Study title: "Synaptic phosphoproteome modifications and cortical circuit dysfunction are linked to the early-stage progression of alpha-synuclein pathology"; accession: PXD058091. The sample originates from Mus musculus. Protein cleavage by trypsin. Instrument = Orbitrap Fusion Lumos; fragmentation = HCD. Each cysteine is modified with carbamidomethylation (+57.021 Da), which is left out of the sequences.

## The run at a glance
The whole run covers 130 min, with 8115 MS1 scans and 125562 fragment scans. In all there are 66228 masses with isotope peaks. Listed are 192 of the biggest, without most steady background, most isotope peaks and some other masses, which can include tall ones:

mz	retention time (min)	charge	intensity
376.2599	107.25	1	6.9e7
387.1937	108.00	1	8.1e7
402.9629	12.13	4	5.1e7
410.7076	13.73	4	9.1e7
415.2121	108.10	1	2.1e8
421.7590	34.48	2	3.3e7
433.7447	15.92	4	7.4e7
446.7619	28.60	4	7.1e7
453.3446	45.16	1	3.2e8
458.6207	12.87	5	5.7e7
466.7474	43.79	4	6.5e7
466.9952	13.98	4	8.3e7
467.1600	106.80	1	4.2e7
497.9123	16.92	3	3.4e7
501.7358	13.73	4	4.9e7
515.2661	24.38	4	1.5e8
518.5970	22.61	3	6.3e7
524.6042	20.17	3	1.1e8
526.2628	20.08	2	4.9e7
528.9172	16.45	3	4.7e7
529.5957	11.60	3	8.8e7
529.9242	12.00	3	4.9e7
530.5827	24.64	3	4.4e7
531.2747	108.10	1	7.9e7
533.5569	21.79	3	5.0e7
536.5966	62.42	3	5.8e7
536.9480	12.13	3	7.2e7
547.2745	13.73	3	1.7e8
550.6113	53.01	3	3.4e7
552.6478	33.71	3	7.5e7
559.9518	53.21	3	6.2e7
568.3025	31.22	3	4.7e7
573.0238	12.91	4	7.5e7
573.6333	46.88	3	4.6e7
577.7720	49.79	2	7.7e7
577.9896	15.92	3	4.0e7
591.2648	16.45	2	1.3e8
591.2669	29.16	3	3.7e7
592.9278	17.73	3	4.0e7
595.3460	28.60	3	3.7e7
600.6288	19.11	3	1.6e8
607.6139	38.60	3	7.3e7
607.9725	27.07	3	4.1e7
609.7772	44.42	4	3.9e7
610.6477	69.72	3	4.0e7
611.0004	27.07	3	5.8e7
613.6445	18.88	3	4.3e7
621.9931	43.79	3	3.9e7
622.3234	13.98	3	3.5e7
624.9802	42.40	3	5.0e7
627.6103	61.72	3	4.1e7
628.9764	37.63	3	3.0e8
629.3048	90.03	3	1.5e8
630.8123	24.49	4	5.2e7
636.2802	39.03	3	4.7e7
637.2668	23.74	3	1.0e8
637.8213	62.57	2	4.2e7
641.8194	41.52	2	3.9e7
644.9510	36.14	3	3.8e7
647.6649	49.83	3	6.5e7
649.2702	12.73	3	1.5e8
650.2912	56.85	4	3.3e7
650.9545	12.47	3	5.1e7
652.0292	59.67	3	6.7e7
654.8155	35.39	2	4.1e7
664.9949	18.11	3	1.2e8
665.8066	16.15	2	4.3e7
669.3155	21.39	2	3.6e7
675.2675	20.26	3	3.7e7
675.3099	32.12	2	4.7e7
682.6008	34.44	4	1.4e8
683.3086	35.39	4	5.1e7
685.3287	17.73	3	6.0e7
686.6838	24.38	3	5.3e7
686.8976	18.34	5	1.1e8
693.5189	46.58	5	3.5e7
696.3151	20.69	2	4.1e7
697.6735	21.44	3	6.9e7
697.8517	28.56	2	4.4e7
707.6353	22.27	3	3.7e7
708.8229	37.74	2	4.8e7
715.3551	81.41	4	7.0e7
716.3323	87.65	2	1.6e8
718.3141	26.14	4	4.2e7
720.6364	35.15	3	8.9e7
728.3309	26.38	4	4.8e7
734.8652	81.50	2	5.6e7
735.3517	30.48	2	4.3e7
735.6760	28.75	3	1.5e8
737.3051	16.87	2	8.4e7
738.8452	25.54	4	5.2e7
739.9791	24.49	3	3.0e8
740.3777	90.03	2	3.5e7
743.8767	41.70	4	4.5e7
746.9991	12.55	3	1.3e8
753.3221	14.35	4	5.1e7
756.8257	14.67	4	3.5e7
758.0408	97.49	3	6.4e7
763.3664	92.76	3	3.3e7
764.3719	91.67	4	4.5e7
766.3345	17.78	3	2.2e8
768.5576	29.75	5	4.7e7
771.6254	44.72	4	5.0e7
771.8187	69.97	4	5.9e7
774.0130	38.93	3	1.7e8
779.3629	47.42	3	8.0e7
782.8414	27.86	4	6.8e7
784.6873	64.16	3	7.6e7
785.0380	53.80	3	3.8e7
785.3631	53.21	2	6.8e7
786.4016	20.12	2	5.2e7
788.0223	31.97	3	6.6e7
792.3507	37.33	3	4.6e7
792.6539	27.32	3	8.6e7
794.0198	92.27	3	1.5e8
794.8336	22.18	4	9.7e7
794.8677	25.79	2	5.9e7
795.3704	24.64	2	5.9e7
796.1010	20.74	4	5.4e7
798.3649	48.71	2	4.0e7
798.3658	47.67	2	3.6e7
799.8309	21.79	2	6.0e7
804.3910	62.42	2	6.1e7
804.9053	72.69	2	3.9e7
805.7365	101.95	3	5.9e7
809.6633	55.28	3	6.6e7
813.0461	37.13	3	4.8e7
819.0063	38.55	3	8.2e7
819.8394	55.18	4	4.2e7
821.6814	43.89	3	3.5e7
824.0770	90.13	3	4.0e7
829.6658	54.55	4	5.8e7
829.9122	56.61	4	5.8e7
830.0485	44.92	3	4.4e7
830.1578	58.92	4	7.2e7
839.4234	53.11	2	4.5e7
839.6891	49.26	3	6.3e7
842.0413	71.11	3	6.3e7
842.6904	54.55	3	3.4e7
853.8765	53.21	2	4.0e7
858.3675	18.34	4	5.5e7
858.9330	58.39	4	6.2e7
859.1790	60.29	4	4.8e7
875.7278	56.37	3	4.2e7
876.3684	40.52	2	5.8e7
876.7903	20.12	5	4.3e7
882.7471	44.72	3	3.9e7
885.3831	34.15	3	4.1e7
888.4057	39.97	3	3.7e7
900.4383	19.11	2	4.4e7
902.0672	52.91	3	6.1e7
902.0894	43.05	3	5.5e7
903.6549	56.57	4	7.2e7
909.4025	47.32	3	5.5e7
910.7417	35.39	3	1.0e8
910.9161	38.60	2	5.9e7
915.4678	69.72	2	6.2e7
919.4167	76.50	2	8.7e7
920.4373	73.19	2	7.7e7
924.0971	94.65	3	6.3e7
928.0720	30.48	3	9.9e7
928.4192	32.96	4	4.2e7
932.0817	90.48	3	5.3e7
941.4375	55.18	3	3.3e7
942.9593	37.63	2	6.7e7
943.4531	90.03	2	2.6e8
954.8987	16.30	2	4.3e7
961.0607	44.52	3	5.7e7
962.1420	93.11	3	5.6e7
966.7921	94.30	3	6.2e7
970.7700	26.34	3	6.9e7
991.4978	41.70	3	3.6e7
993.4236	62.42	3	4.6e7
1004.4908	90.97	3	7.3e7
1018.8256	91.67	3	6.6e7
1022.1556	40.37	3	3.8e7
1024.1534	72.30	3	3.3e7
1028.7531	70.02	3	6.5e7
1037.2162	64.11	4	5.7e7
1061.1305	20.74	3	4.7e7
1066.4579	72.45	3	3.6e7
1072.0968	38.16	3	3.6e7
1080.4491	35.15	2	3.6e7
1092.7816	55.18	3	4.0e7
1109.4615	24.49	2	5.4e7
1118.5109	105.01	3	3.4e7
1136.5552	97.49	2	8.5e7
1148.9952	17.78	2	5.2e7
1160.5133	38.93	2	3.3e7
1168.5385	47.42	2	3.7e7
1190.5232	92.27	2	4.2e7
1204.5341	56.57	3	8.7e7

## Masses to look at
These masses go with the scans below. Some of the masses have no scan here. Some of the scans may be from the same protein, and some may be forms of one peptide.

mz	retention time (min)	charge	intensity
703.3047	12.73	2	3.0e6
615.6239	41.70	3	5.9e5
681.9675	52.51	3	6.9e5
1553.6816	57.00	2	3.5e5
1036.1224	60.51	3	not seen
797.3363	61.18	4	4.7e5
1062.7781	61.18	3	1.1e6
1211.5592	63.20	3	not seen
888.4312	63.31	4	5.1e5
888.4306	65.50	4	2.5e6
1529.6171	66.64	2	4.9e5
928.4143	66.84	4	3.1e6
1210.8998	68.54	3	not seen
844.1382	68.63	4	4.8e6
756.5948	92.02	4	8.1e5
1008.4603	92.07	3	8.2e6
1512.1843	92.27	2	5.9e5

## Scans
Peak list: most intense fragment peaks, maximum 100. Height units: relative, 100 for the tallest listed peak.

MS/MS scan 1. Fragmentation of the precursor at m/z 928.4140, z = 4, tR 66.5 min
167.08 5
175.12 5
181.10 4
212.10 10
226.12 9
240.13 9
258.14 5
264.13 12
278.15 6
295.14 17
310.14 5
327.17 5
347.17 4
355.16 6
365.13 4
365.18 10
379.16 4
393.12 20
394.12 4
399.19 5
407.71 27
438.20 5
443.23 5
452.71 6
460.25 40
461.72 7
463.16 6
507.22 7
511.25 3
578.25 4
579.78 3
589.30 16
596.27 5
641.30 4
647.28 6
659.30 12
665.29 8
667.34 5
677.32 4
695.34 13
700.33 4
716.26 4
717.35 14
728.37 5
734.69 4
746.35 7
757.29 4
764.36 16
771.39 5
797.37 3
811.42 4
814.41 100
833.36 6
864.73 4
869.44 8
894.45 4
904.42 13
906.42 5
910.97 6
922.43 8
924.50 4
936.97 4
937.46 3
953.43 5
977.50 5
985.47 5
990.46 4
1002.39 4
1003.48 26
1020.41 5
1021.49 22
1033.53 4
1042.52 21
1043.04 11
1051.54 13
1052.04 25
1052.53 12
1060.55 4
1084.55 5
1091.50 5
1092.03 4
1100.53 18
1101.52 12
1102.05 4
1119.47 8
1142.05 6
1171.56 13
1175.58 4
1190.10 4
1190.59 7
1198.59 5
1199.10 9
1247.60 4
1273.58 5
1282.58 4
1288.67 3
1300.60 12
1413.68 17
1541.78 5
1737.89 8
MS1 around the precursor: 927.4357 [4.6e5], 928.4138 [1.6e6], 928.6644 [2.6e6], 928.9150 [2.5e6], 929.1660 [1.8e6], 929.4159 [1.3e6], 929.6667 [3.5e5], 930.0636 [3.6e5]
Fragment matches: y(1)+ +R at 175.12; y(4)+ +PTS at 460.25; y(5)+ +E at 589.30; y(6)+ +Q at 717.35; y(7)+ +P at 814.41; y(7)++ at 407.71; y(9)+ +DL at 1042.52; y(10)+ +E at 1171.56; y(11)+ +E at 1300.60; y(12)+ +L at 1413.68; y(13)+ +K at 1541.78; y(13)++ at 771.39; y(15)+ +PV at 1737.89; y(15)++ at 869.44; y(17)++ +ST(+79.97) at 1003.48; y(19)++ +PP at 1100.53; y(22)+++ +PNT(+79.97) at 864.73; b(2)+ +EK at 258.14; b(9)+ at 1020.41; b(10)+ +V at 1119.47; y(4)-NH3+ at 443.23; y(6)-NH3+ at 700.33; y(7)-NH3+ at 797.37; y(7)-NH3++ at 399.19; y(11)-H2O+ at 1282.58; y(16)-H3PO4++ at 910.97; y(19)-H3PO4++ at 1051.54; y(19)-NH3++ at 1092.03; y(20)-H3PO4++ at 1142.05; y(22)-H3PO4++ at 1247.60; b(2)-H2O+ at 240.13; b(3)-H3PO4+ at 327.17; b(6)-H2O+ at 716.26; b(7)-H3PO4+ at 764.36; b(9)-H3PO4+ at 922.43; b(9)-H2O+ at 1002.39; b(9)-H3PO4++ at 461.72; b(10)-H3PO4+ at 1021.49; b(10)-H3PO4++ at 511.25; int. PN at 212.10; int. PQ at 226.12; int. PPD at 310.14; int. PQE at 355.16; int. PNT(+79.97) at 393.12; int. PPDQ at 438.20; int. T(+79.97)PPS at 463.16; int. PPDQSA at 596.27; y(19)-H3PO4++ isotope at 1052.04
Proposed sequence: EKS(+79.97)PPDQSAVPNT(+79.97)PPST(+79.97)PVKLEEDLPQEPTSR
Estimated confidence: 0.90
Protein: Alpha-adducin (Add1, Q9QYC0)

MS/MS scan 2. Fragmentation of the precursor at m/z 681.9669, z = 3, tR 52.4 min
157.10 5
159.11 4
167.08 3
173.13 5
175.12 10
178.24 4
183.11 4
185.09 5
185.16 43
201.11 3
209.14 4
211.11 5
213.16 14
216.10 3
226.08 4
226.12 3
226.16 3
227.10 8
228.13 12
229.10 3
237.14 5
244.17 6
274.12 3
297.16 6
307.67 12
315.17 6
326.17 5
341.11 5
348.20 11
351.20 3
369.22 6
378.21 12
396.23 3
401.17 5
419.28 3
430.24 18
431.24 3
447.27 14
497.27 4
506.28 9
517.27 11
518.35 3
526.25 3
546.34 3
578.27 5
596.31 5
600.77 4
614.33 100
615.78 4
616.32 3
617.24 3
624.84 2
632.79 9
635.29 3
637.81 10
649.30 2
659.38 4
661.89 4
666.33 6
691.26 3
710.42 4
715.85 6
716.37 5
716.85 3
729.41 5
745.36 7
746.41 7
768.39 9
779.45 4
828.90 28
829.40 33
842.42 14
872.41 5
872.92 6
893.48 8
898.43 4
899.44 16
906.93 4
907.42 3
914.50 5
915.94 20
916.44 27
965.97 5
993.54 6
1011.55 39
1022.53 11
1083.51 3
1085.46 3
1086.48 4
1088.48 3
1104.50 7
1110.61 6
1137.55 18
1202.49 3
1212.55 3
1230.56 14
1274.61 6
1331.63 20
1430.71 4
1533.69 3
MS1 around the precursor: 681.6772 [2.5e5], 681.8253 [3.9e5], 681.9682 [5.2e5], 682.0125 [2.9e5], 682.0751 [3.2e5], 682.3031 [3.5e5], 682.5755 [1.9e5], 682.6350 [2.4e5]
Fragment matches: y(1)+ +R at 175.12; y(4)+ +PSA at 430.24; y(5)+ +S at 517.27; y(6)+ +P at 614.33; y(6)++ at 307.67; y(7)+ +M at 745.36; y(8)+ +P at 842.42; y(9)+ +G at 899.44; b(2)+ +IN at 228.13; b(3)+ +S at 315.17; b(11)+ at 1202.49; y(6)-H2O+ at 596.31; y(12)-H3PO4+ at 1230.56; y(12)-H3PO4++ at 615.78; b(2)-NH3+ at 211.11; b(3)-H2O+ at 297.16; b(4)-H2O+ at 396.23; b(11)-H3PO4+ at 1104.50; parent-H3PO4+++ at 649.30
Proposed sequence: INSVSSQFS(+79.97)DGPMPSPSAR
Estimated confidence: 0.99
Protein: Receptor-type tyrosine-protein phosphatase N2 (Ptprn2, P80560)
Probable co-eluting peptide: LVSSPEVGHDEFSTQALAR/3 at m/z 681.68, with b(2)+ at 213.16; y(8)+ at 893.48; y(9)+ at 1022.53; y(10)+ at 1137.55; y(11)+ at 1274.61; y(12)+ at 1331.63; y(13)+ at 1430.71

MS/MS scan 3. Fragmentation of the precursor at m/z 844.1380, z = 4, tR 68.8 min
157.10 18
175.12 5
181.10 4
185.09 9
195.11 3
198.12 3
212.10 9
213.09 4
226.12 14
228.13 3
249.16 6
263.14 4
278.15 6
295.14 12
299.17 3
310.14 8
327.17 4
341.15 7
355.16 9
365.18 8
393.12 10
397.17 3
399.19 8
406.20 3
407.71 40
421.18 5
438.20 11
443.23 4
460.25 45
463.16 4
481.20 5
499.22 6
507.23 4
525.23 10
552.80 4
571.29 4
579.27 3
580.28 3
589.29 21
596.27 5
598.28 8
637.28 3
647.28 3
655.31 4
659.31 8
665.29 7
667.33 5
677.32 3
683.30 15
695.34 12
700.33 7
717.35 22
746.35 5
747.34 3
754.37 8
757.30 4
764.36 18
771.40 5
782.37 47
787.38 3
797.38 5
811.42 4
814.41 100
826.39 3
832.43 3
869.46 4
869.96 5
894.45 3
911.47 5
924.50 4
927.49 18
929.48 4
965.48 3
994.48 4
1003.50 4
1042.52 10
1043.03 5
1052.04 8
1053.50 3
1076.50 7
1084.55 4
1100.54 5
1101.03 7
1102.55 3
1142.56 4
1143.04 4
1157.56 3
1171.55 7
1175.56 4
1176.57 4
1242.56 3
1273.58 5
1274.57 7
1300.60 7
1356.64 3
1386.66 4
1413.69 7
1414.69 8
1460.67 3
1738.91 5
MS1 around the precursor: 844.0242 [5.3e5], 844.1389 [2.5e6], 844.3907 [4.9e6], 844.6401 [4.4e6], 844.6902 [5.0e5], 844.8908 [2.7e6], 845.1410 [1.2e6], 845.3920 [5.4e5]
Compared with scan 1, this peptide measures about 337.10 Da lighter. The peaks in common include scan 1's y(7)++, y(9)+, y(10)+, y(11)+, y(12)+, y(13)++, y(15)++ and y(19)++. Shifted by that mass: scan 1's b(9)+ to 683.30 (b(7)+ here), b(10)+ to 782.37 (b(8)+ here).
Fragment matches: y(1)+ +R at 175.12; y(4)+ +PTS at 460.25; y(5)+ +E at 589.29; y(6)+ +Q at 717.35; y(7)+ +P at 814.41; y(7)++ at 407.71; y(8)+ +L at 927.49; y(9)+ +D at 1042.52; y(10)+ +E at 1171.55; y(11)+ +E at 1300.60; y(12)+ +L at 1413.69; y(13)++ +K at 771.40; y(15)++ +PV at 869.46; y(19)++ at 1100.54; b(2)+ +SP at 185.09; b(4)+ +PD at 397.17; b(5)+ +Q at 525.23; b(7)+ +SA at 683.30; b(8)+ +V at 782.37; y(4)-NH3+ at 443.23; y(5)-H2O+ at 571.29; y(6)-NH3+ at 700.33; y(7)-NH3+ at 797.38; y(7)-NH3++ at 399.19; y(17)-H2O++ at 994.48; b(5)-H2O+ at 507.23; b(7)-H2O+ at 665.29; b(8)-H2O+ at 764.36; b(11)-H3PO4+ at 1076.50; a(2)+ at 157.10; a(7)+ at 655.31; a(8)+ at 754.37; int. PP at 195.11; int. PQ-CO at 198.12; int. PN at 212.10; int. PD at 213.09; int. PQ at 226.12; int. PPD at 310.14; int. PDQ at 341.15; int. PQE at 355.16; int. PNT(+79.97) at 393.12; int. PPDQ at 438.20; int. T(+79.97)PPS at 463.16; int. PDQSA at 499.22; int. PPDQSA at 596.27; int. PDQSAV at 598.28; y(15)++ isotope at 869.96; y(19)++ isotope at 1101.03; y(12)+ isotope at 1414.69
Proposed sequence: SPPDQSAVPNT(+79.97)PPST(+79.97)PVKLEEDLPQEPTSR
Estimated confidence: 0.55
Runners-up: SPPDQSAVPNT(+79.97)PPS(+79.97)TPVKLEEDLPQEPTSR, probability 0.25; SPPDQSAVPNTPPS(+79.97)T(+79.97)PVKLEEDLPQEPTSR, probability 0.20
Protein: Alpha-adducin (Add1, Q9QYC0)

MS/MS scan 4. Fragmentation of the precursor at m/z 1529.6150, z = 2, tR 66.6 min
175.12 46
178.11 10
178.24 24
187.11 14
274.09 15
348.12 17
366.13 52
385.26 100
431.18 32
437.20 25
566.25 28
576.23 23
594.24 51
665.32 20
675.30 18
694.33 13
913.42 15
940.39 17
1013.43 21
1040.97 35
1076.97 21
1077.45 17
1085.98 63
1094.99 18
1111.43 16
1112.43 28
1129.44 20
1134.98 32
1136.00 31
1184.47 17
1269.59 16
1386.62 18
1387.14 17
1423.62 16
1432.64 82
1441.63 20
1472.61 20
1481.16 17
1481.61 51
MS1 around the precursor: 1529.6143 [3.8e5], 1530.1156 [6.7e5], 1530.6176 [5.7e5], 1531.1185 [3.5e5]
Fragment matches: y(1)+ +R at 175.12; y(3)+ +PL at 385.26; b(3)+ +YSD at 366.13; b(5)+ +VE at 594.24; y(10)-H3PO4+ at 1111.43; b(3)-H2O+ at 348.12; b(5)-H2O+ at 576.23; b(6)-H2O+ at 675.30; a(5)+ at 566.25; int. SDVE at 431.18
Proposed sequence: YSDVEVPASVTGHSFASDGDS(+79.97)GTCS(+79.97)PLR
Estimated confidence: 0.20
Runners-up: YSDVEVPASVTGHSFAS(+79.97)DGDSGTCS(+79.97)PLR, probability 0.10; YSDVEVPASVTGHS(+79.97)FASDGDSGTCS(+79.97)PLR, probability 0.10; another sequence or form, probability 0.60
Protein: Alpha-adducin (Add1, Q9QYC0), if the peptide is right

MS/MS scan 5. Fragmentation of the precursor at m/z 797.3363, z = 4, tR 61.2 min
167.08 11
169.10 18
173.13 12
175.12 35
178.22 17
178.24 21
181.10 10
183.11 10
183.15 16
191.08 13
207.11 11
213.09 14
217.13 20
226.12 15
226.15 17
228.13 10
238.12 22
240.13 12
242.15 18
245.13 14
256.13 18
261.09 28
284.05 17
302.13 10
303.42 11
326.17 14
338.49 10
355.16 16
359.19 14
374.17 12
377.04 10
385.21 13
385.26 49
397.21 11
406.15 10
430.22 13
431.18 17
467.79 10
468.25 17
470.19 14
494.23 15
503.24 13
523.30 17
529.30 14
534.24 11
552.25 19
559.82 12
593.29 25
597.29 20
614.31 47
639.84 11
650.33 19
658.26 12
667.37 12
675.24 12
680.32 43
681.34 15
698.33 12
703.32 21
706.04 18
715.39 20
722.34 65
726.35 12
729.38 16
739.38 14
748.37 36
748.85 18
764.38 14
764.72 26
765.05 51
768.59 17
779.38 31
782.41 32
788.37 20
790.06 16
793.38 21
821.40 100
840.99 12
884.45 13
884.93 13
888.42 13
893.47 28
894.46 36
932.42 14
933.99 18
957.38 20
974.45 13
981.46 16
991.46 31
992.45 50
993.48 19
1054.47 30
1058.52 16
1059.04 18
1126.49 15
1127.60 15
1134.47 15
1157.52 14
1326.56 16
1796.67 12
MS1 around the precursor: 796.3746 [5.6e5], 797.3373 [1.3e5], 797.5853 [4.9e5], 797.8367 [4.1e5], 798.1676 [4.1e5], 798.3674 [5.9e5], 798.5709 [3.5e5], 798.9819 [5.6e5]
Fragment matches: y(1)+ +R at 175.12; y(3)+ +PL at 385.26; y(4)+ +S(+79.97) at 552.25; b(4)+ at 494.23; b(5)+ +V at 593.29; b(6)+ +E at 722.34; b(7)+ +V at 821.40; b(15)++ at 779.38; b(17)++ +FA at 888.42; y(4)-H2O+ at 534.24; y(5)-H3PO4+ at 614.31; y(8)-H3PO4++ at 470.19; y(18)-H3PO4++ at 957.38; y(22)-H3PO4++ at 1134.47; b(3)-H2O++ at 181.10; b(10)-H2O+ at 1058.52; int. PAS-H2O at 238.12; int. PAS at 256.13; int. SDV at 302.13; int. EVP at 326.17; int. ASVT at 359.19; int. EVPA at 397.21; int. SDVE at 431.18
Proposed sequence: KYSDVEVPASVTGHSFASDGDS(+79.97)GTCS(+79.97)PLR
Estimated confidence: 0.55
Runners-up: KYSDVEVPASVTGHSFAS(+79.97)DGDSGTCS(+79.97)PLR, probability 0.20; KYSDVEVPASVTGHSFASDGDSGT(+79.97)CS(+79.97)PLR, probability 0.10
Protein: Alpha-adducin (Add1, Q9QYC0)

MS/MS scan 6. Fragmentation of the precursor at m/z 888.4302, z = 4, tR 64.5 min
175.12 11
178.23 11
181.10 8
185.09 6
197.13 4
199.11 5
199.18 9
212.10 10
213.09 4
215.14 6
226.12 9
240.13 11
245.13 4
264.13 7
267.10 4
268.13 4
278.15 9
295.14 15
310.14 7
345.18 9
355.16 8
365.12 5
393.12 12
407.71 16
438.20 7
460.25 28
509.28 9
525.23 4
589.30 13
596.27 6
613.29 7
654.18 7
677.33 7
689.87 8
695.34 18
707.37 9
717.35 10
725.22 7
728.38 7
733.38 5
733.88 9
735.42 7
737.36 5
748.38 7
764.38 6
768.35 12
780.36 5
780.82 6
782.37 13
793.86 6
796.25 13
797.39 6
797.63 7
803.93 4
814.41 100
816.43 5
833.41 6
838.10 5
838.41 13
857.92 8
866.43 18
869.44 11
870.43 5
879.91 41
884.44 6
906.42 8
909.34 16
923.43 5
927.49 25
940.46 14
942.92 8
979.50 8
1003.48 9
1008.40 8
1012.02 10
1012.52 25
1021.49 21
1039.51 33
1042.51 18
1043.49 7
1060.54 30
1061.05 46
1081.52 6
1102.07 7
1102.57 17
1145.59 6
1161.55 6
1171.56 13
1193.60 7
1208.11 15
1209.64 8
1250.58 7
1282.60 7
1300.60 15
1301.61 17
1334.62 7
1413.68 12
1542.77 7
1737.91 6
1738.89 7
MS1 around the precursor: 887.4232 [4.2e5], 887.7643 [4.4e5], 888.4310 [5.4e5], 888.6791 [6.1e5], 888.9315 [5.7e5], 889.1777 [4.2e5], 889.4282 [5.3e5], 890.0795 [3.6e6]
Against scan 1, this peptide measures about 159.94 Da lighter. Recurring here: scan 1's y(7)+, y(7)++, y(9)+, y(10)+, y(11)+, y(12)+, y(15)+ and y(15)++.
Fragment matches: y(1)+ +R at 175.12; y(4)+ +PTS at 460.25; y(5)+ +E at 589.30; y(6)+ +Q at 717.35; y(7)+ +P at 814.41; y(7)++ at 407.71; y(8)+ +L at 927.49; y(9)+ +D at 1042.51; y(10)+ +E at 1171.56; y(11)+ +E at 1300.60; y(12)+ +L at 1413.68; y(15)+ +PVK at 1737.91; y(15)++ at 869.44; y(18)++ +PST at 1012.02; y(19)++ +P at 1060.54; y(19)+++ at 707.37; b(3)+ +EKS at 345.18; b(7)+ at 782.37; b(10)+ +SAV at 1039.51; b(12)+ +PN at 1250.58; y(2)-NH3+ at 245.13; y(7)-NH3+ at 797.39; y(11)-H2O+ at 1282.60; y(20)-H3PO4++ at 1102.07; b(2)-H2O+ at 240.13; b(10)-H2O+ at 1021.49; b(15)-H3PO4++ at 764.38; int. TP-H2O at 181.10; int. SP at 185.09; int. VP at 197.13; int. TP at 199.11; int. PN at 212.10; int. PD at 213.09; int. PQ at 226.12; int. PPD at 310.14; int. PQE at 355.16; int. PNT(+79.97) at 393.12; int. PPDQ at 438.20; int. PPDQS at 525.23; int. PPDQSA at 596.27; y(19)++ isotope at 1061.05; y(20)-H3PO4++ isotope at 1102.57; y(11)+ isotope at 1301.61
Proposed sequence: EKSPPDQSAVPNT(+79.97)PPSTPVKLEEDLPQEPTSR
Estimated confidence: 0.95
Protein: Alpha-adducin (Add1, Q9QYC0)

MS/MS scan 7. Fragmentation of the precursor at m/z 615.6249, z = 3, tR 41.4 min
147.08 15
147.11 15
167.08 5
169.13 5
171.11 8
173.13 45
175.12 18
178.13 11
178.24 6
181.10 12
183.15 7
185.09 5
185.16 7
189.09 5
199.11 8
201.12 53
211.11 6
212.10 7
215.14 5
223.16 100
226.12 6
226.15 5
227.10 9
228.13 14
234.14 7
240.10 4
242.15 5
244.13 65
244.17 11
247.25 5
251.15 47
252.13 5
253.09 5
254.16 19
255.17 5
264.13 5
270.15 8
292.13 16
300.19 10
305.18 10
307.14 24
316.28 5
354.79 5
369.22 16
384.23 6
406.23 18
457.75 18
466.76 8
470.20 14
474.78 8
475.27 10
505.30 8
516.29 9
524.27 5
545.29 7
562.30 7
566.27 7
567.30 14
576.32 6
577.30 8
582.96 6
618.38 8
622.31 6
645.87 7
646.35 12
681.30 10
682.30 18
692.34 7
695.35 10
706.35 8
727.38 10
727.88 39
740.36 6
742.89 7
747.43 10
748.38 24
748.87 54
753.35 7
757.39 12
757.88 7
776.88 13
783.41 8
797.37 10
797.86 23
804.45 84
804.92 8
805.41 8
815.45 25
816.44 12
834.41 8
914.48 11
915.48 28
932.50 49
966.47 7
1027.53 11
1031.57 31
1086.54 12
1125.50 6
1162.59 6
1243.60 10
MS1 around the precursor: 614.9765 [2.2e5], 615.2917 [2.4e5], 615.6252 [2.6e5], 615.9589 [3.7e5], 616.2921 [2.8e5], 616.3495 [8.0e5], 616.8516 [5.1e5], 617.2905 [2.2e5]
Fragment matches: y(1)+ +K at 147.11; y(2)+ +S at 234.14; y(3)+ +A at 305.18; y(4)+ +T at 406.23; y(5)+ +V at 505.30; y(6)+ +L at 618.38; y(7)+ +E at 747.43; y(8)+ +G at 804.45; y(9)+ +Q at 932.50; y(9)++ at 466.76; y(10)+ +V at 1031.57; y(10)++ at 516.29; y(9)-H2O+ at 914.48; y(9)-NH3+ at 915.48; y(9)-H2O++ at 457.75; b(14)-H3PO4++ at 757.39; b(14)-H2O++ at 797.37
Proposed sequence: MMDRS(+79.97)LVQGELVTASK
Estimated confidence: 0.99
Protein: Alpha-adducin (Add1, Q9QYC0)

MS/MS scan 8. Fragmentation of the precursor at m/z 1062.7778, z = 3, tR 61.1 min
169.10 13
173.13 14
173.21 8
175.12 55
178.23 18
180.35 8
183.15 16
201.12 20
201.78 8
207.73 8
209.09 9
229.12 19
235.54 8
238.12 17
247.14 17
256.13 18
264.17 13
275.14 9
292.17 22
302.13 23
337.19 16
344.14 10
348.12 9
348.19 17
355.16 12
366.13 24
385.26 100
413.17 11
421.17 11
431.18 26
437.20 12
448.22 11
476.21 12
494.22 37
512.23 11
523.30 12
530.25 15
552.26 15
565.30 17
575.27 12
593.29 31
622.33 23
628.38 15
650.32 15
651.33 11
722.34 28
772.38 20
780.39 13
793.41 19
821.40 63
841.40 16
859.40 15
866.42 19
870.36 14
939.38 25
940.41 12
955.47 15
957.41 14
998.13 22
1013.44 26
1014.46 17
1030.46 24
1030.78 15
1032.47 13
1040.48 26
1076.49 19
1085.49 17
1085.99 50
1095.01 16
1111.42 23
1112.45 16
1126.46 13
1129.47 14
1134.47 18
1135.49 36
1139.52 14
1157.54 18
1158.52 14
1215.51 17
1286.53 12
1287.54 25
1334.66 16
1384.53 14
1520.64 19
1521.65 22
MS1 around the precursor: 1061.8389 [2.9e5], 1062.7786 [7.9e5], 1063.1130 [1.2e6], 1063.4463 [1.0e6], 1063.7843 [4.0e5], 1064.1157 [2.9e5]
Fragment matches: y(1)+ +R at 175.12; y(3)+ +PL at 385.26; y(4)+ +S(+79.97) at 552.26; y(7)+ +GTC at 870.36; b(2)+ +KY at 292.17; b(4)+ +SD at 494.22; b(5)+ +V at 593.29; b(6)+ +E at 722.34; b(7)+ +V at 821.40; y(7)-H3PO4+ at 772.38; y(8)-H3PO4+ at 939.38; y(10)-H3PO4+ at 1111.42; y(13)-H3PO4+ at 1384.53; y(22)-H3PO4++ at 1134.47; b(2)-NH3+ at 275.14; b(4)-H2O+ at 476.21; b(5)-H2O+ at 575.27; b(10)-NH3++ at 530.25; a(2)+ at 264.17; a(5)+ at 565.30; a(7)+ at 793.41; int. PAS-H2O at 238.12; int. PAS at 256.13; int. SDV at 302.13; int. DVE at 344.14; int. YSD-H2O at 348.12; int. YSD at 366.13; int. SDVE at 431.18
Proposed sequence: KYSDVEVPASVTGHSFASDGDS(+79.97)GTCS(+79.97)PLR
Estimated confidence: 0.80
Runners-up: another sequence or form, probability 0.20
Protein: Alpha-adducin (Add1, Q9QYC0), if the peptide is right

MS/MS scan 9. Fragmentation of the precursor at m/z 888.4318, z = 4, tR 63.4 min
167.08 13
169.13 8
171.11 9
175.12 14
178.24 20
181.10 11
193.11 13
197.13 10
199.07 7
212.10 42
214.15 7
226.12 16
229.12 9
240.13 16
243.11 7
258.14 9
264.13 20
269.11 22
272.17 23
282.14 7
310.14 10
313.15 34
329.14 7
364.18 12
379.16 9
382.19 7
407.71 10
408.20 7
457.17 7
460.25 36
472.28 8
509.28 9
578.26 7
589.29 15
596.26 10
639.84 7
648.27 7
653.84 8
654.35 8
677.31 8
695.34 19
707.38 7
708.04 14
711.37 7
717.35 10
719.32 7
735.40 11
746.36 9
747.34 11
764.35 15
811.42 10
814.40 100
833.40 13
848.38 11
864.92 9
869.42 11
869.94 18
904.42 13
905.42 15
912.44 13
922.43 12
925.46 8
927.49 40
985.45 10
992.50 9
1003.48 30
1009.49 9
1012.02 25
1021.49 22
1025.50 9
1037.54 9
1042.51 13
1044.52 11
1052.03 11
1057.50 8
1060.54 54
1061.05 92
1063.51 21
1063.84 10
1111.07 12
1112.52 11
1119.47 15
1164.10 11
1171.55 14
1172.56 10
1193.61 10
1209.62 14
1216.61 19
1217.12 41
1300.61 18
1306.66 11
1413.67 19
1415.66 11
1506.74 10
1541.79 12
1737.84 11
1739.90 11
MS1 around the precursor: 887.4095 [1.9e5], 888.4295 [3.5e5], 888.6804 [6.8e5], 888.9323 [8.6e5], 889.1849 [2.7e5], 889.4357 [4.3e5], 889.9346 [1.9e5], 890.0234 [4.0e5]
The same precursor as scan 6. A modification may sit on another residue here, which would move the fragments between the two sites. Shared peaks include scan 6's y(8)+, y(9)+, y(10)+, y(11)+, y(12)+, y(18)++, y(19)++ and y(19)+++.
Fragment matches: y(1)+ +R at 175.12; y(4)+ +PTS at 460.25; y(5)+ +E at 589.29; y(6)+ +Q at 717.35; y(7)+ +P at 814.40; y(7)++ at 407.71; y(8)+ +L at 927.49; y(9)+ +D at 1042.51; y(10)+ +E at 1171.55; y(11)+ +E at 1300.61; y(12)+ +L at 1413.67; y(13)+ +K at 1541.79; y(18)++ at 1012.02; y(19)++ +P at 1060.54; y(19)+++ at 707.38; y(20)++ +T at 1111.07; y(22)++ +PN at 1216.61; y(22)+++ at 811.42; b(2)+ +EK at 258.14; b(10)+ at 1119.47; b(29)+++ at 1063.51; y(9)-NH3+ at 1025.50; y(19)-NH3++ at 1052.03; y(28)-NH3++ at 1506.74; b(2)-H2O+ at 240.13; b(7)-H3PO4+ at 764.35; b(9)-H3PO4+ at 922.43; b(10)-H3PO4+ at 1021.49; b(16)-NH3++ at 848.38; int. PPS-H2O at 264.13; int. PPS at 282.14; int. PNT at 313.15; y(19)++ isotope at 1061.05; y(22)++ isotope at 1217.12
Proposed sequence: EKS(+79.97)PPDQSAVPNTPPSTPVKLEEDLPQEPTSR
Estimated confidence: 0.80
Runners-up: EKSPPDQS(+79.97)AVPNTPPSTPVKLEEDLPQEPTSR, probability 0.15
Protein: Alpha-adducin (Add1, Q9QYC0)

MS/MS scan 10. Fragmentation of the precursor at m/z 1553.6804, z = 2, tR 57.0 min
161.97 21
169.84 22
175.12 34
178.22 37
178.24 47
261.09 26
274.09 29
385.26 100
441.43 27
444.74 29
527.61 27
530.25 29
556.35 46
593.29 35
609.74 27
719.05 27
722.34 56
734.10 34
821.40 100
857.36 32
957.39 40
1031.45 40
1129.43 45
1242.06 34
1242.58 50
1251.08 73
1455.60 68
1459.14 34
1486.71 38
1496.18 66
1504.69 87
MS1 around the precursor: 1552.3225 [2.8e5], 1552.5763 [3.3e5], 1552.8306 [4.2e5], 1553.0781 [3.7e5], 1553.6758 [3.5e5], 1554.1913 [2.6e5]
Fragment matches: y(1)+ +R at 175.12; y(3)+ +PL at 385.26; y(8)+ at 957.39; y(10)+ +GD at 1129.43; b(5)+ at 593.29; b(6)+ +E at 722.34; b(7)+ +V at 821.40; y(10)-H3PO4+ at 1031.45; parent-H3PO4++ at 1504.69
Proposed sequence: KYSDVEVPASVTGHSFASDGDSGTCS(+79.97)PLR
Estimated confidence: 0.80
Runners-up: KYSDVEVPASVTGHSFASDGDSGT(+79.97)CSPLR, probability 0.05; another sequence or form, probability 0.15
Protein: Alpha-adducin (Add1, Q9QYC0)

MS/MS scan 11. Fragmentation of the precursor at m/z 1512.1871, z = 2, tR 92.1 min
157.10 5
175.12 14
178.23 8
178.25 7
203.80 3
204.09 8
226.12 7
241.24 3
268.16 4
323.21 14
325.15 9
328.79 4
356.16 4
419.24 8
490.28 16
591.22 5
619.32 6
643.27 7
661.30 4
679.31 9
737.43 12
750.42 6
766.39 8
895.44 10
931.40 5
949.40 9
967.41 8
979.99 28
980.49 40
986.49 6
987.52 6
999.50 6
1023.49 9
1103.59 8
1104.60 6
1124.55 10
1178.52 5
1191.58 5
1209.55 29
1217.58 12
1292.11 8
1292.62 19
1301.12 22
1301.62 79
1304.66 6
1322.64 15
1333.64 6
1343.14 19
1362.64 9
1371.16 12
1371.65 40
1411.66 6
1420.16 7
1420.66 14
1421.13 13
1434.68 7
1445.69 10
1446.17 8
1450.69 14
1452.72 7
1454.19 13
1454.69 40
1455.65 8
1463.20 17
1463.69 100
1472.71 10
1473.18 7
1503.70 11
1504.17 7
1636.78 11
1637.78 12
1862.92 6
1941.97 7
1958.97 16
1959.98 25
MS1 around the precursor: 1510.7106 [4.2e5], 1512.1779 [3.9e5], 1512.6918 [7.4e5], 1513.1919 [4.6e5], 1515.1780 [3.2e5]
Fragment matches: y(1)+ +R at 175.12; y(3)+ +LM at 419.24; y(4)+ +A at 490.28; y(5)+ +E at 619.32; y(6)+ +F at 766.39; y(7)+ +E at 895.44; y(8)+ +Q at 1023.49; y(10)+ +GE at 1209.55; y(11)+ +I at 1322.64; y(12)+ +Q at 1450.69; y(13)+ +W at 1636.78; y(16)+ +PPK at 1958.97; y(16)++ at 979.99; y(24)++ at 1301.12; b(6)+ at 591.22; y(16)-NH3+ at 1941.97; y(24)-H2O++ at 1292.11; y(24)-NH3++ at 1292.62; y(25)-NH3++ at 1343.14; y(26)-H2O++ at 1371.16; y(26)-NH3++ at 1371.65; y(27)-NH3++ at 1420.16; b(4)-H3PO4+ at 325.15; b(8)-H3PO4+ at 679.31; b(12)-H3PO4+ at 967.41; parent-H3PO4++ at 1463.20; int. PAG at 226.12; int. PPK at 323.21; int. PPKWQI at 750.42; y(16)++ isotope at 980.49; y(27)-NH3++ isotope at 1420.66; y(13)+ isotope at 1637.78; y(16)+ isotope at 1959.98
Proposed sequence: S(+79.97)PGTPAGEGSGSPPKWQIGEQEFEALMR
Estimated confidence: 0.50
Runners-up: SPGT(+79.97)PAGEGSGSPPKWQIGEQEFEALMR, probability 0.40
Protein: Alpha-adducin (Add1, Q9QYC0)

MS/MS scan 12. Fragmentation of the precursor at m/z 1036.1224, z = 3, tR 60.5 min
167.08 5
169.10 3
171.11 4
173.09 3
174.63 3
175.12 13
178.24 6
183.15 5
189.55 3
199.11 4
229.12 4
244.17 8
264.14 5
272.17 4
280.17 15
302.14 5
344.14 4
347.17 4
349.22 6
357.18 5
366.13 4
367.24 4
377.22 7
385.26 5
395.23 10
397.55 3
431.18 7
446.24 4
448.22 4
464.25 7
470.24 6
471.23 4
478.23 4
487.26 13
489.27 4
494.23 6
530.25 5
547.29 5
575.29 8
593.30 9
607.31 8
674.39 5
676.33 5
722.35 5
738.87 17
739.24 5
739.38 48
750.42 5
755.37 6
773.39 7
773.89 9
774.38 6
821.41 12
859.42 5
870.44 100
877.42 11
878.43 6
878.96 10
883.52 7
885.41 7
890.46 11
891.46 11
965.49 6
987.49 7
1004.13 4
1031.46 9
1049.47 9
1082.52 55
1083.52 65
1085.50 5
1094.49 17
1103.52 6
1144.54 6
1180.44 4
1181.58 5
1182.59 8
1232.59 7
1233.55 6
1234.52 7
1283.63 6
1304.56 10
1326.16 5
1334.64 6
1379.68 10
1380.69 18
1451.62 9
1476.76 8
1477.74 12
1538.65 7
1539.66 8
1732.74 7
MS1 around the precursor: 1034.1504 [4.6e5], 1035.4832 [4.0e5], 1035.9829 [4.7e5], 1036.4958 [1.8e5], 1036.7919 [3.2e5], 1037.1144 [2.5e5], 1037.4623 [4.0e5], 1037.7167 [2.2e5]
Fragment matches: y(1)+ +R at 175.12; y(3)+ +PL at 385.26; y(8)+ at 877.42; y(10)+ +GD at 1049.47; b(4)+ at 494.23; b(5)+ +V at 593.30; b(6)+ +E at 722.35; b(7)+ +V at 821.41; y(8)-H2O+ at 859.42; y(10)-H2O+ at 1031.46; y(13)-H3PO4+ at 1304.56; y(14)-H3PO4+ at 1451.62; y(15)-H3PO4+ at 1538.65; y(17)-H3PO4+ at 1732.74; y(22)-H3PO4++ at 1094.49; b(5)-H2O+ at 575.29; b(10)-NH3++ at 530.25; y(15)-H3PO4+ isotope at 1539.66
Proposed sequence: KYSDVEVPASVTGHSFAS(+79.97)DGDSGTCSPLR
Estimated confidence: 0.80
Runners-up: KYSDVEVPASVTGHSFASDGDSGTCS(+79.97)PLR, probability 0.05; another sequence or form, probability 0.15
Protein: Alpha-adducin (Add1, Q9QYC0)

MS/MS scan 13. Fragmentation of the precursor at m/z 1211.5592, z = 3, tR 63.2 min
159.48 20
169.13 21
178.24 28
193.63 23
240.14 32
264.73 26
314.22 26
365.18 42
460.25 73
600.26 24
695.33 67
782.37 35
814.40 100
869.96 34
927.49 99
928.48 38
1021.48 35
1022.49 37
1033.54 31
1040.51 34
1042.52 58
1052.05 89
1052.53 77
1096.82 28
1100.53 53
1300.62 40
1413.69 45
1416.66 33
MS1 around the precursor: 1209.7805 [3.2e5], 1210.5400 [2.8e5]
Fragment matches: y(4)+ at 460.25; y(7)+ +PQE at 814.40; y(8)+ +L at 927.49; y(9)+ +D at 1042.52; y(11)+ +EE at 1300.62; y(12)+ +L at 1413.69; y(19)++ at 1100.53; b(7)+ at 782.37; y(25)-NH3++ at 1416.66; b(2)-H2O+ at 240.14; b(10)-H2O+ at 1021.48; b(10)-NH3+ at 1022.49
Proposed sequence: EKSPPDQSAVPNT(+79.97)PPST(+79.97)PVKLEEDLPQEPTSR with an M+2 precursor
Estimated confidence: 0.25
Runners-up: EKSPPDQSAVPNT(+79.97)PPS(+79.97)TPVKLEEDLPQEPTSR with an M+2 precursor, probability 0.15; EKSPPDQS(+79.97)AVPNTPPST(+79.97)PVKLEEDLPQEPTSR with an M+2 precursor, probability 0.15; EKSPPDQS(+79.97)AVPNTPPS(+79.97)TPVKLEEDLPQEPTSR with an M+2 precursor, probability 0.10; another sequence or form, probability 0.35
Protein: Alpha-adducin (Add1, Q9QYC0), if the peptide is right

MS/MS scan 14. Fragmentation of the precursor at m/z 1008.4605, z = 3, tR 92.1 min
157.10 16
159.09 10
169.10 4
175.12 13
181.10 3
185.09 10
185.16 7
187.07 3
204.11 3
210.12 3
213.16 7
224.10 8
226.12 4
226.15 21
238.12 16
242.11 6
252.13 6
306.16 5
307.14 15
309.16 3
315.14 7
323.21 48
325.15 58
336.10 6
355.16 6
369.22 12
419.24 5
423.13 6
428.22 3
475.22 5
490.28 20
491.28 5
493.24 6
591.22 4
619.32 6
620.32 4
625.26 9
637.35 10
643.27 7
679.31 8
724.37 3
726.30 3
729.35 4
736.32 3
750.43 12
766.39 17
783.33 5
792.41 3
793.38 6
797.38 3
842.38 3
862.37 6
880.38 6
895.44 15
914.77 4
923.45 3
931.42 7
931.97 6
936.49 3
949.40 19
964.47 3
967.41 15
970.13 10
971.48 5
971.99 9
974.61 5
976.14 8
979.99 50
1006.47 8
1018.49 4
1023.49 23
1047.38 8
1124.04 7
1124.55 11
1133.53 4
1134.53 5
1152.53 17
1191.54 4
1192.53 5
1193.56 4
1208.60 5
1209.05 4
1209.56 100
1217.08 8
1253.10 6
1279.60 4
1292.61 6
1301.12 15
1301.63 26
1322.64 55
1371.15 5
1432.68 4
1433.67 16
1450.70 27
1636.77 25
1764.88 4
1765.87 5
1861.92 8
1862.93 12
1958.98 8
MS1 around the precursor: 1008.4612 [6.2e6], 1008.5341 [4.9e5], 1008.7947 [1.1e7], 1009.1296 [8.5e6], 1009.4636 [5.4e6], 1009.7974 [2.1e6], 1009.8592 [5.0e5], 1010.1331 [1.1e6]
Fragment matches: y(1)+ +R at 175.12; y(2)+ +M at 306.16; y(3)+ +L at 419.24; y(3)++ at 210.12; y(4)+ +A at 490.28; y(5)+ +E at 619.32; y(6)+ +F at 766.39; y(7)+ +E at 895.44; y(8)+ +Q at 1023.49; y(9)+ +E at 1152.53; y(10)+ +G at 1209.56; y(11)+ +I at 1322.64; y(12)+ +Q at 1450.70; y(13)+ +W at 1636.77; y(14)+ +K at 1764.88; y(15)+ +P at 1861.92; y(16)+ +P at 1958.98; y(16)++ at 979.99; y(20)++ at 1124.04; y(22)++ +GE at 1217.08; y(24)++ +PA at 1301.12; b(2)+ +SP at 185.09; b(3)+ +G at 242.11; b(4)+ +T(+79.97) at 423.13; b(6)+ +PA at 591.22; y(8)-NH3+ at 1006.47; y(9)-H2O+ at 1134.53; y(10)-H2O+ at 1191.54; y(10)-NH3+ at 1192.53; y(12)-H2O+ at 1432.68; y(12)-NH3+ at 1433.67; y(16)-NH3++ at 971.48; y(24)-NH3++ at 1292.61; y(26)-H3PO4++ at 1371.15; b(3)-H2O+ at 224.10; b(4)-H3PO4+ at 325.15; b(6)-H3PO4+ at 493.24; b(8)-H3PO4+ at 679.31; b(9)-H3PO4+ at 736.32; b(11)-H3PO4+ at 880.38; b(12)-H3PO4+ at 967.41; b(12)-H2O+ at 1047.38; a(2)+ at 157.10; int. PA at 169.10; int. GE at 187.07; int. PAG at 226.12; int. PK at 226.15; int. WQ at 315.14; int. PPK at 323.21; int. PGT(+79.97) at 336.10; int. PAGE at 355.16; int. PPKWQ at 637.35; int. PPKWQI at 750.43; Imm-W at 159.09; y(16)-NH3++ isotope at 971.99; y(20)++ isotope at 1124.55; y(24)++ isotope at 1301.63; y(14)+ isotope at 1765.87; y(15)+ isotope at 1862.93
Proposed sequence: SPGT(+79.97)PAGEGSGSPPKWQIGEQEFEALMR
Estimated confidence: 0.98
Protein: Alpha-adducin (Add1, Q9QYC0)

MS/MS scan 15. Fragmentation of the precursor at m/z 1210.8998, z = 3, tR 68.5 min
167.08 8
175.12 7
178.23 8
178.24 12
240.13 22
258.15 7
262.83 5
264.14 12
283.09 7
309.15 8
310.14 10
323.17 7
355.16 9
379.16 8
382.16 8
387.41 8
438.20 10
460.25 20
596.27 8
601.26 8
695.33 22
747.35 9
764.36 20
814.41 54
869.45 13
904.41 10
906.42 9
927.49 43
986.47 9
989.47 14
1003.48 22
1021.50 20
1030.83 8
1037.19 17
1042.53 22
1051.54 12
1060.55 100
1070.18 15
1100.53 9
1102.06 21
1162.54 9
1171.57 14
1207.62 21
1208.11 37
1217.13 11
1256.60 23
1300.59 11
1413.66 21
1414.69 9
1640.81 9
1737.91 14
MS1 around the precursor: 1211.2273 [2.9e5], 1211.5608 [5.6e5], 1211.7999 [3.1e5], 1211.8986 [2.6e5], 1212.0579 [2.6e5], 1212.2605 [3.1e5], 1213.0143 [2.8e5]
Fragment matches: y(1)+ +R at 175.12; y(4)+ +PTS at 460.25; y(7)+ +PQE at 814.41; y(8)+ +L at 927.49; y(9)+ +D at 1042.53; y(10)+ +E at 1171.57; y(11)+ +E at 1300.59; y(12)+ +L at 1413.66; y(15)+ +PVK at 1737.91; y(15)++ at 869.45; y(19)++ at 1060.55; y(22)++ +PNT(+79.97) at 1256.60; b(2)+ +EK at 258.15; y(19)-H2O++ at 1051.54; y(20)-H3PO4++ at 1102.06; y(22)-H3PO4++ at 1207.62; b(2)-H2O+ at 240.13; b(7)-H3PO4+ at 764.36; b(10)-H3PO4+ at 1021.50; int. PPD at 310.14; int. PQE at 355.16; int. PPDQ at 438.20; int. PPDQSA at 596.27
Proposed sequence: EKS(+79.97)PPDQSAVPNT(+79.97)PPSTPVKLEEDLPQEPTSR
Estimated confidence: 0.35
Runners-up: EKS(+79.97)PPDQSAVPNTPPST(+79.97)PVKLEEDLPQEPTSR, probability 0.30; EKS(+79.97)PPDQSAVPNTPPS(+79.97)TPVKLEEDLPQEPTSR, probability 0.10; EKSPPDQS(+79.97)AVPNT(+79.97)PPSTPVKLEEDLPQEPTSR, probability 0.05; another sequence or form, probability 0.20
Protein: Alpha-adducin (Add1, Q9QYC0), if the peptide is right

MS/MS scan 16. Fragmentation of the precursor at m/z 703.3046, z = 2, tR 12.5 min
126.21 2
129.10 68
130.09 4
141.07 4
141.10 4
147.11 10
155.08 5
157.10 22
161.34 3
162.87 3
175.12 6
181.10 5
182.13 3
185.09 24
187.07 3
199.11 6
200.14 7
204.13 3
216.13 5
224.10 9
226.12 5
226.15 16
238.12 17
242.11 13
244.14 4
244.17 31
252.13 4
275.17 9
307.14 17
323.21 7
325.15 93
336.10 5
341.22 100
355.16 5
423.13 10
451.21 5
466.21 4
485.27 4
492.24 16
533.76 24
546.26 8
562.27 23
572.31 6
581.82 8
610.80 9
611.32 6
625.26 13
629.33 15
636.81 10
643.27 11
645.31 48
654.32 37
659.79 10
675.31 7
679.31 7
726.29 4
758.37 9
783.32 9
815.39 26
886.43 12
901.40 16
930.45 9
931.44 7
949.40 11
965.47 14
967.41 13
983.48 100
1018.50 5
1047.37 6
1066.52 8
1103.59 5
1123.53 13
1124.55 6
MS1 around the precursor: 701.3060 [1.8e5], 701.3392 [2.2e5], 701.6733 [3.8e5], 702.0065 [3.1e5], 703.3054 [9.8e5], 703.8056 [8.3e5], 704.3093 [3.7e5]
Relative to scan 14, the neutral mass is about 1617.77 Da lighter. The peaks in common include scan 14's b(2)+, b(3)+ and b(4)+. Shifted by that mass, divided by the ion's charge: that scan's y(16)+ to 341.22 (y(3)+ here), y(24)++ to 492.24 (y(11)++ here).
Fragment matches: y(1)+ +K at 147.11; y(2)+ +P at 244.17; y(3)+ +P at 341.22; y(5)+ +GS at 485.27; y(6)+ +S at 572.31; y(7)+ +G at 629.33; y(8)+ +E at 758.37; y(9)+ +G at 815.39; y(10)+ +A at 886.43; y(11)+ +P at 983.48; y(11)++ at 492.24; y(14)++ +PGT(+79.97) at 659.79; b(2)+ +SP at 185.09; b(3)+ +G at 242.11; b(4)+ +T(+79.97) at 423.13; y(1)-H2O+ at 129.10; y(1)-NH3+ at 130.09; y(2)-H2O+ at 226.15; y(3)-H2O+ at 323.21; y(7)-H2O+ at 611.32; y(11)-H2O+ at 965.47; y(12)-H3PO4+ at 1066.52; y(12)-H3PO4++ at 533.76; y(13)-H3PO4+ at 1123.53; y(13)-H3PO4++ at 562.27; y(14)-H3PO4++ at 610.80; b(3)-H2O+ at 224.10; b(4)-H3PO4+ at 325.15; b(12)-H3PO4+ at 967.41; b(12)-H2O+ at 1047.37; a(2)+ at 157.10; parent-H3PO4++ at 654.32; int. PG at 155.08; int. GE at 187.07; int. PAG at 226.12; int. PGT(+79.97) at 336.10; int. PAGE at 355.16
Proposed sequence: SPGT(+79.97)PAGEGSGSPPK
Estimated confidence: 0.99
Protein: Alpha-adducin (Add1, Q9QYC0)

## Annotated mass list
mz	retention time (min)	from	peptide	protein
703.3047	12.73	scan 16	SPGT(+79.97)PAGEGSGSPPK	Add1
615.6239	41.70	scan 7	MMDRS(+79.97)LVQGELVTASK	Add1
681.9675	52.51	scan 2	INSVSSQFS(+79.97)DGPMPSPSAR	Ptprn2
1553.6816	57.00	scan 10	KYSDVEVPASVTGHSFASDGDSGTCS(+79.97)PLR (site uncertain)	Add1
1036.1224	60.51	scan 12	KYSDVEVPASVTGHSFAS(+79.97)DGDSGTCSPLR (site uncertain)	Add1
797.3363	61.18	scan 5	KYSDVEVPASVTGHSFASDGDS(+79.97)GTCS(+79.97)PLR (site uncertain)	Add1
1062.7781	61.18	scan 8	KYSDVEVPASVTGHSFASDGDS(+79.97)GTCS(+79.97)PLR (uncertain)	Add1, if the peptide is right
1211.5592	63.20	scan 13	EKSPPDQSAVPNT(+79.97)PPST(+79.97)PVKLEEDLPQEPTSR with an M+2 precursor (only a guess)	Add1, if the peptide is right
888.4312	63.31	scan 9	EKS(+79.97)PPDQSAVPNTPPSTPVKLEEDLPQEPTSR (site uncertain)	Add1
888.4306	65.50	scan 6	EKSPPDQSAVPNT(+79.97)PPSTPVKLEEDLPQEPTSR	Add1
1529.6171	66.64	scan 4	YSDVEVPASVTGHSFASDGDS(+79.97)GTCS(+79.97)PLR (only a guess)	Add1, if the peptide is right
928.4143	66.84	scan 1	EKS(+79.97)PPDQSAVPNT(+79.97)PPST(+79.97)PVKLEEDLPQEPTSR	Add1
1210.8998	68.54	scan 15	EKS(+79.97)PPDQSAVPNT(+79.97)PPSTPVKLEEDLPQEPTSR (only a guess)	Add1, if the peptide is right
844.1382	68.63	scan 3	SPPDQSAVPNT(+79.97)PPST(+79.97)PVKLEEDLPQEPTSR (site uncertain)	Add1
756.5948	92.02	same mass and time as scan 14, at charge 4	SPGT(+79.97)PAGEGSGSPPKWQIGEQEFEALMR	Add1
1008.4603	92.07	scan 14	SPGT(+79.97)PAGEGSGSPPKWQIGEQEFEALMR	Add1
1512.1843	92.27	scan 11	S(+79.97)PGTPAGEGSGSPPKWQIGEQEFEALMR (site uncertain)	Add1

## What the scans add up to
- Scans 1, 3, 5, 6, 7, 9, 10, 11, 12, 14 and 16: 6 peptides of Alpha-adducin (Add1, Q9QYC0). These scans cover residues 355-382, 406-434, 528-543 and 598-629 of its 735 residues. Scans 4, 8, 13 and 15 may belong here too.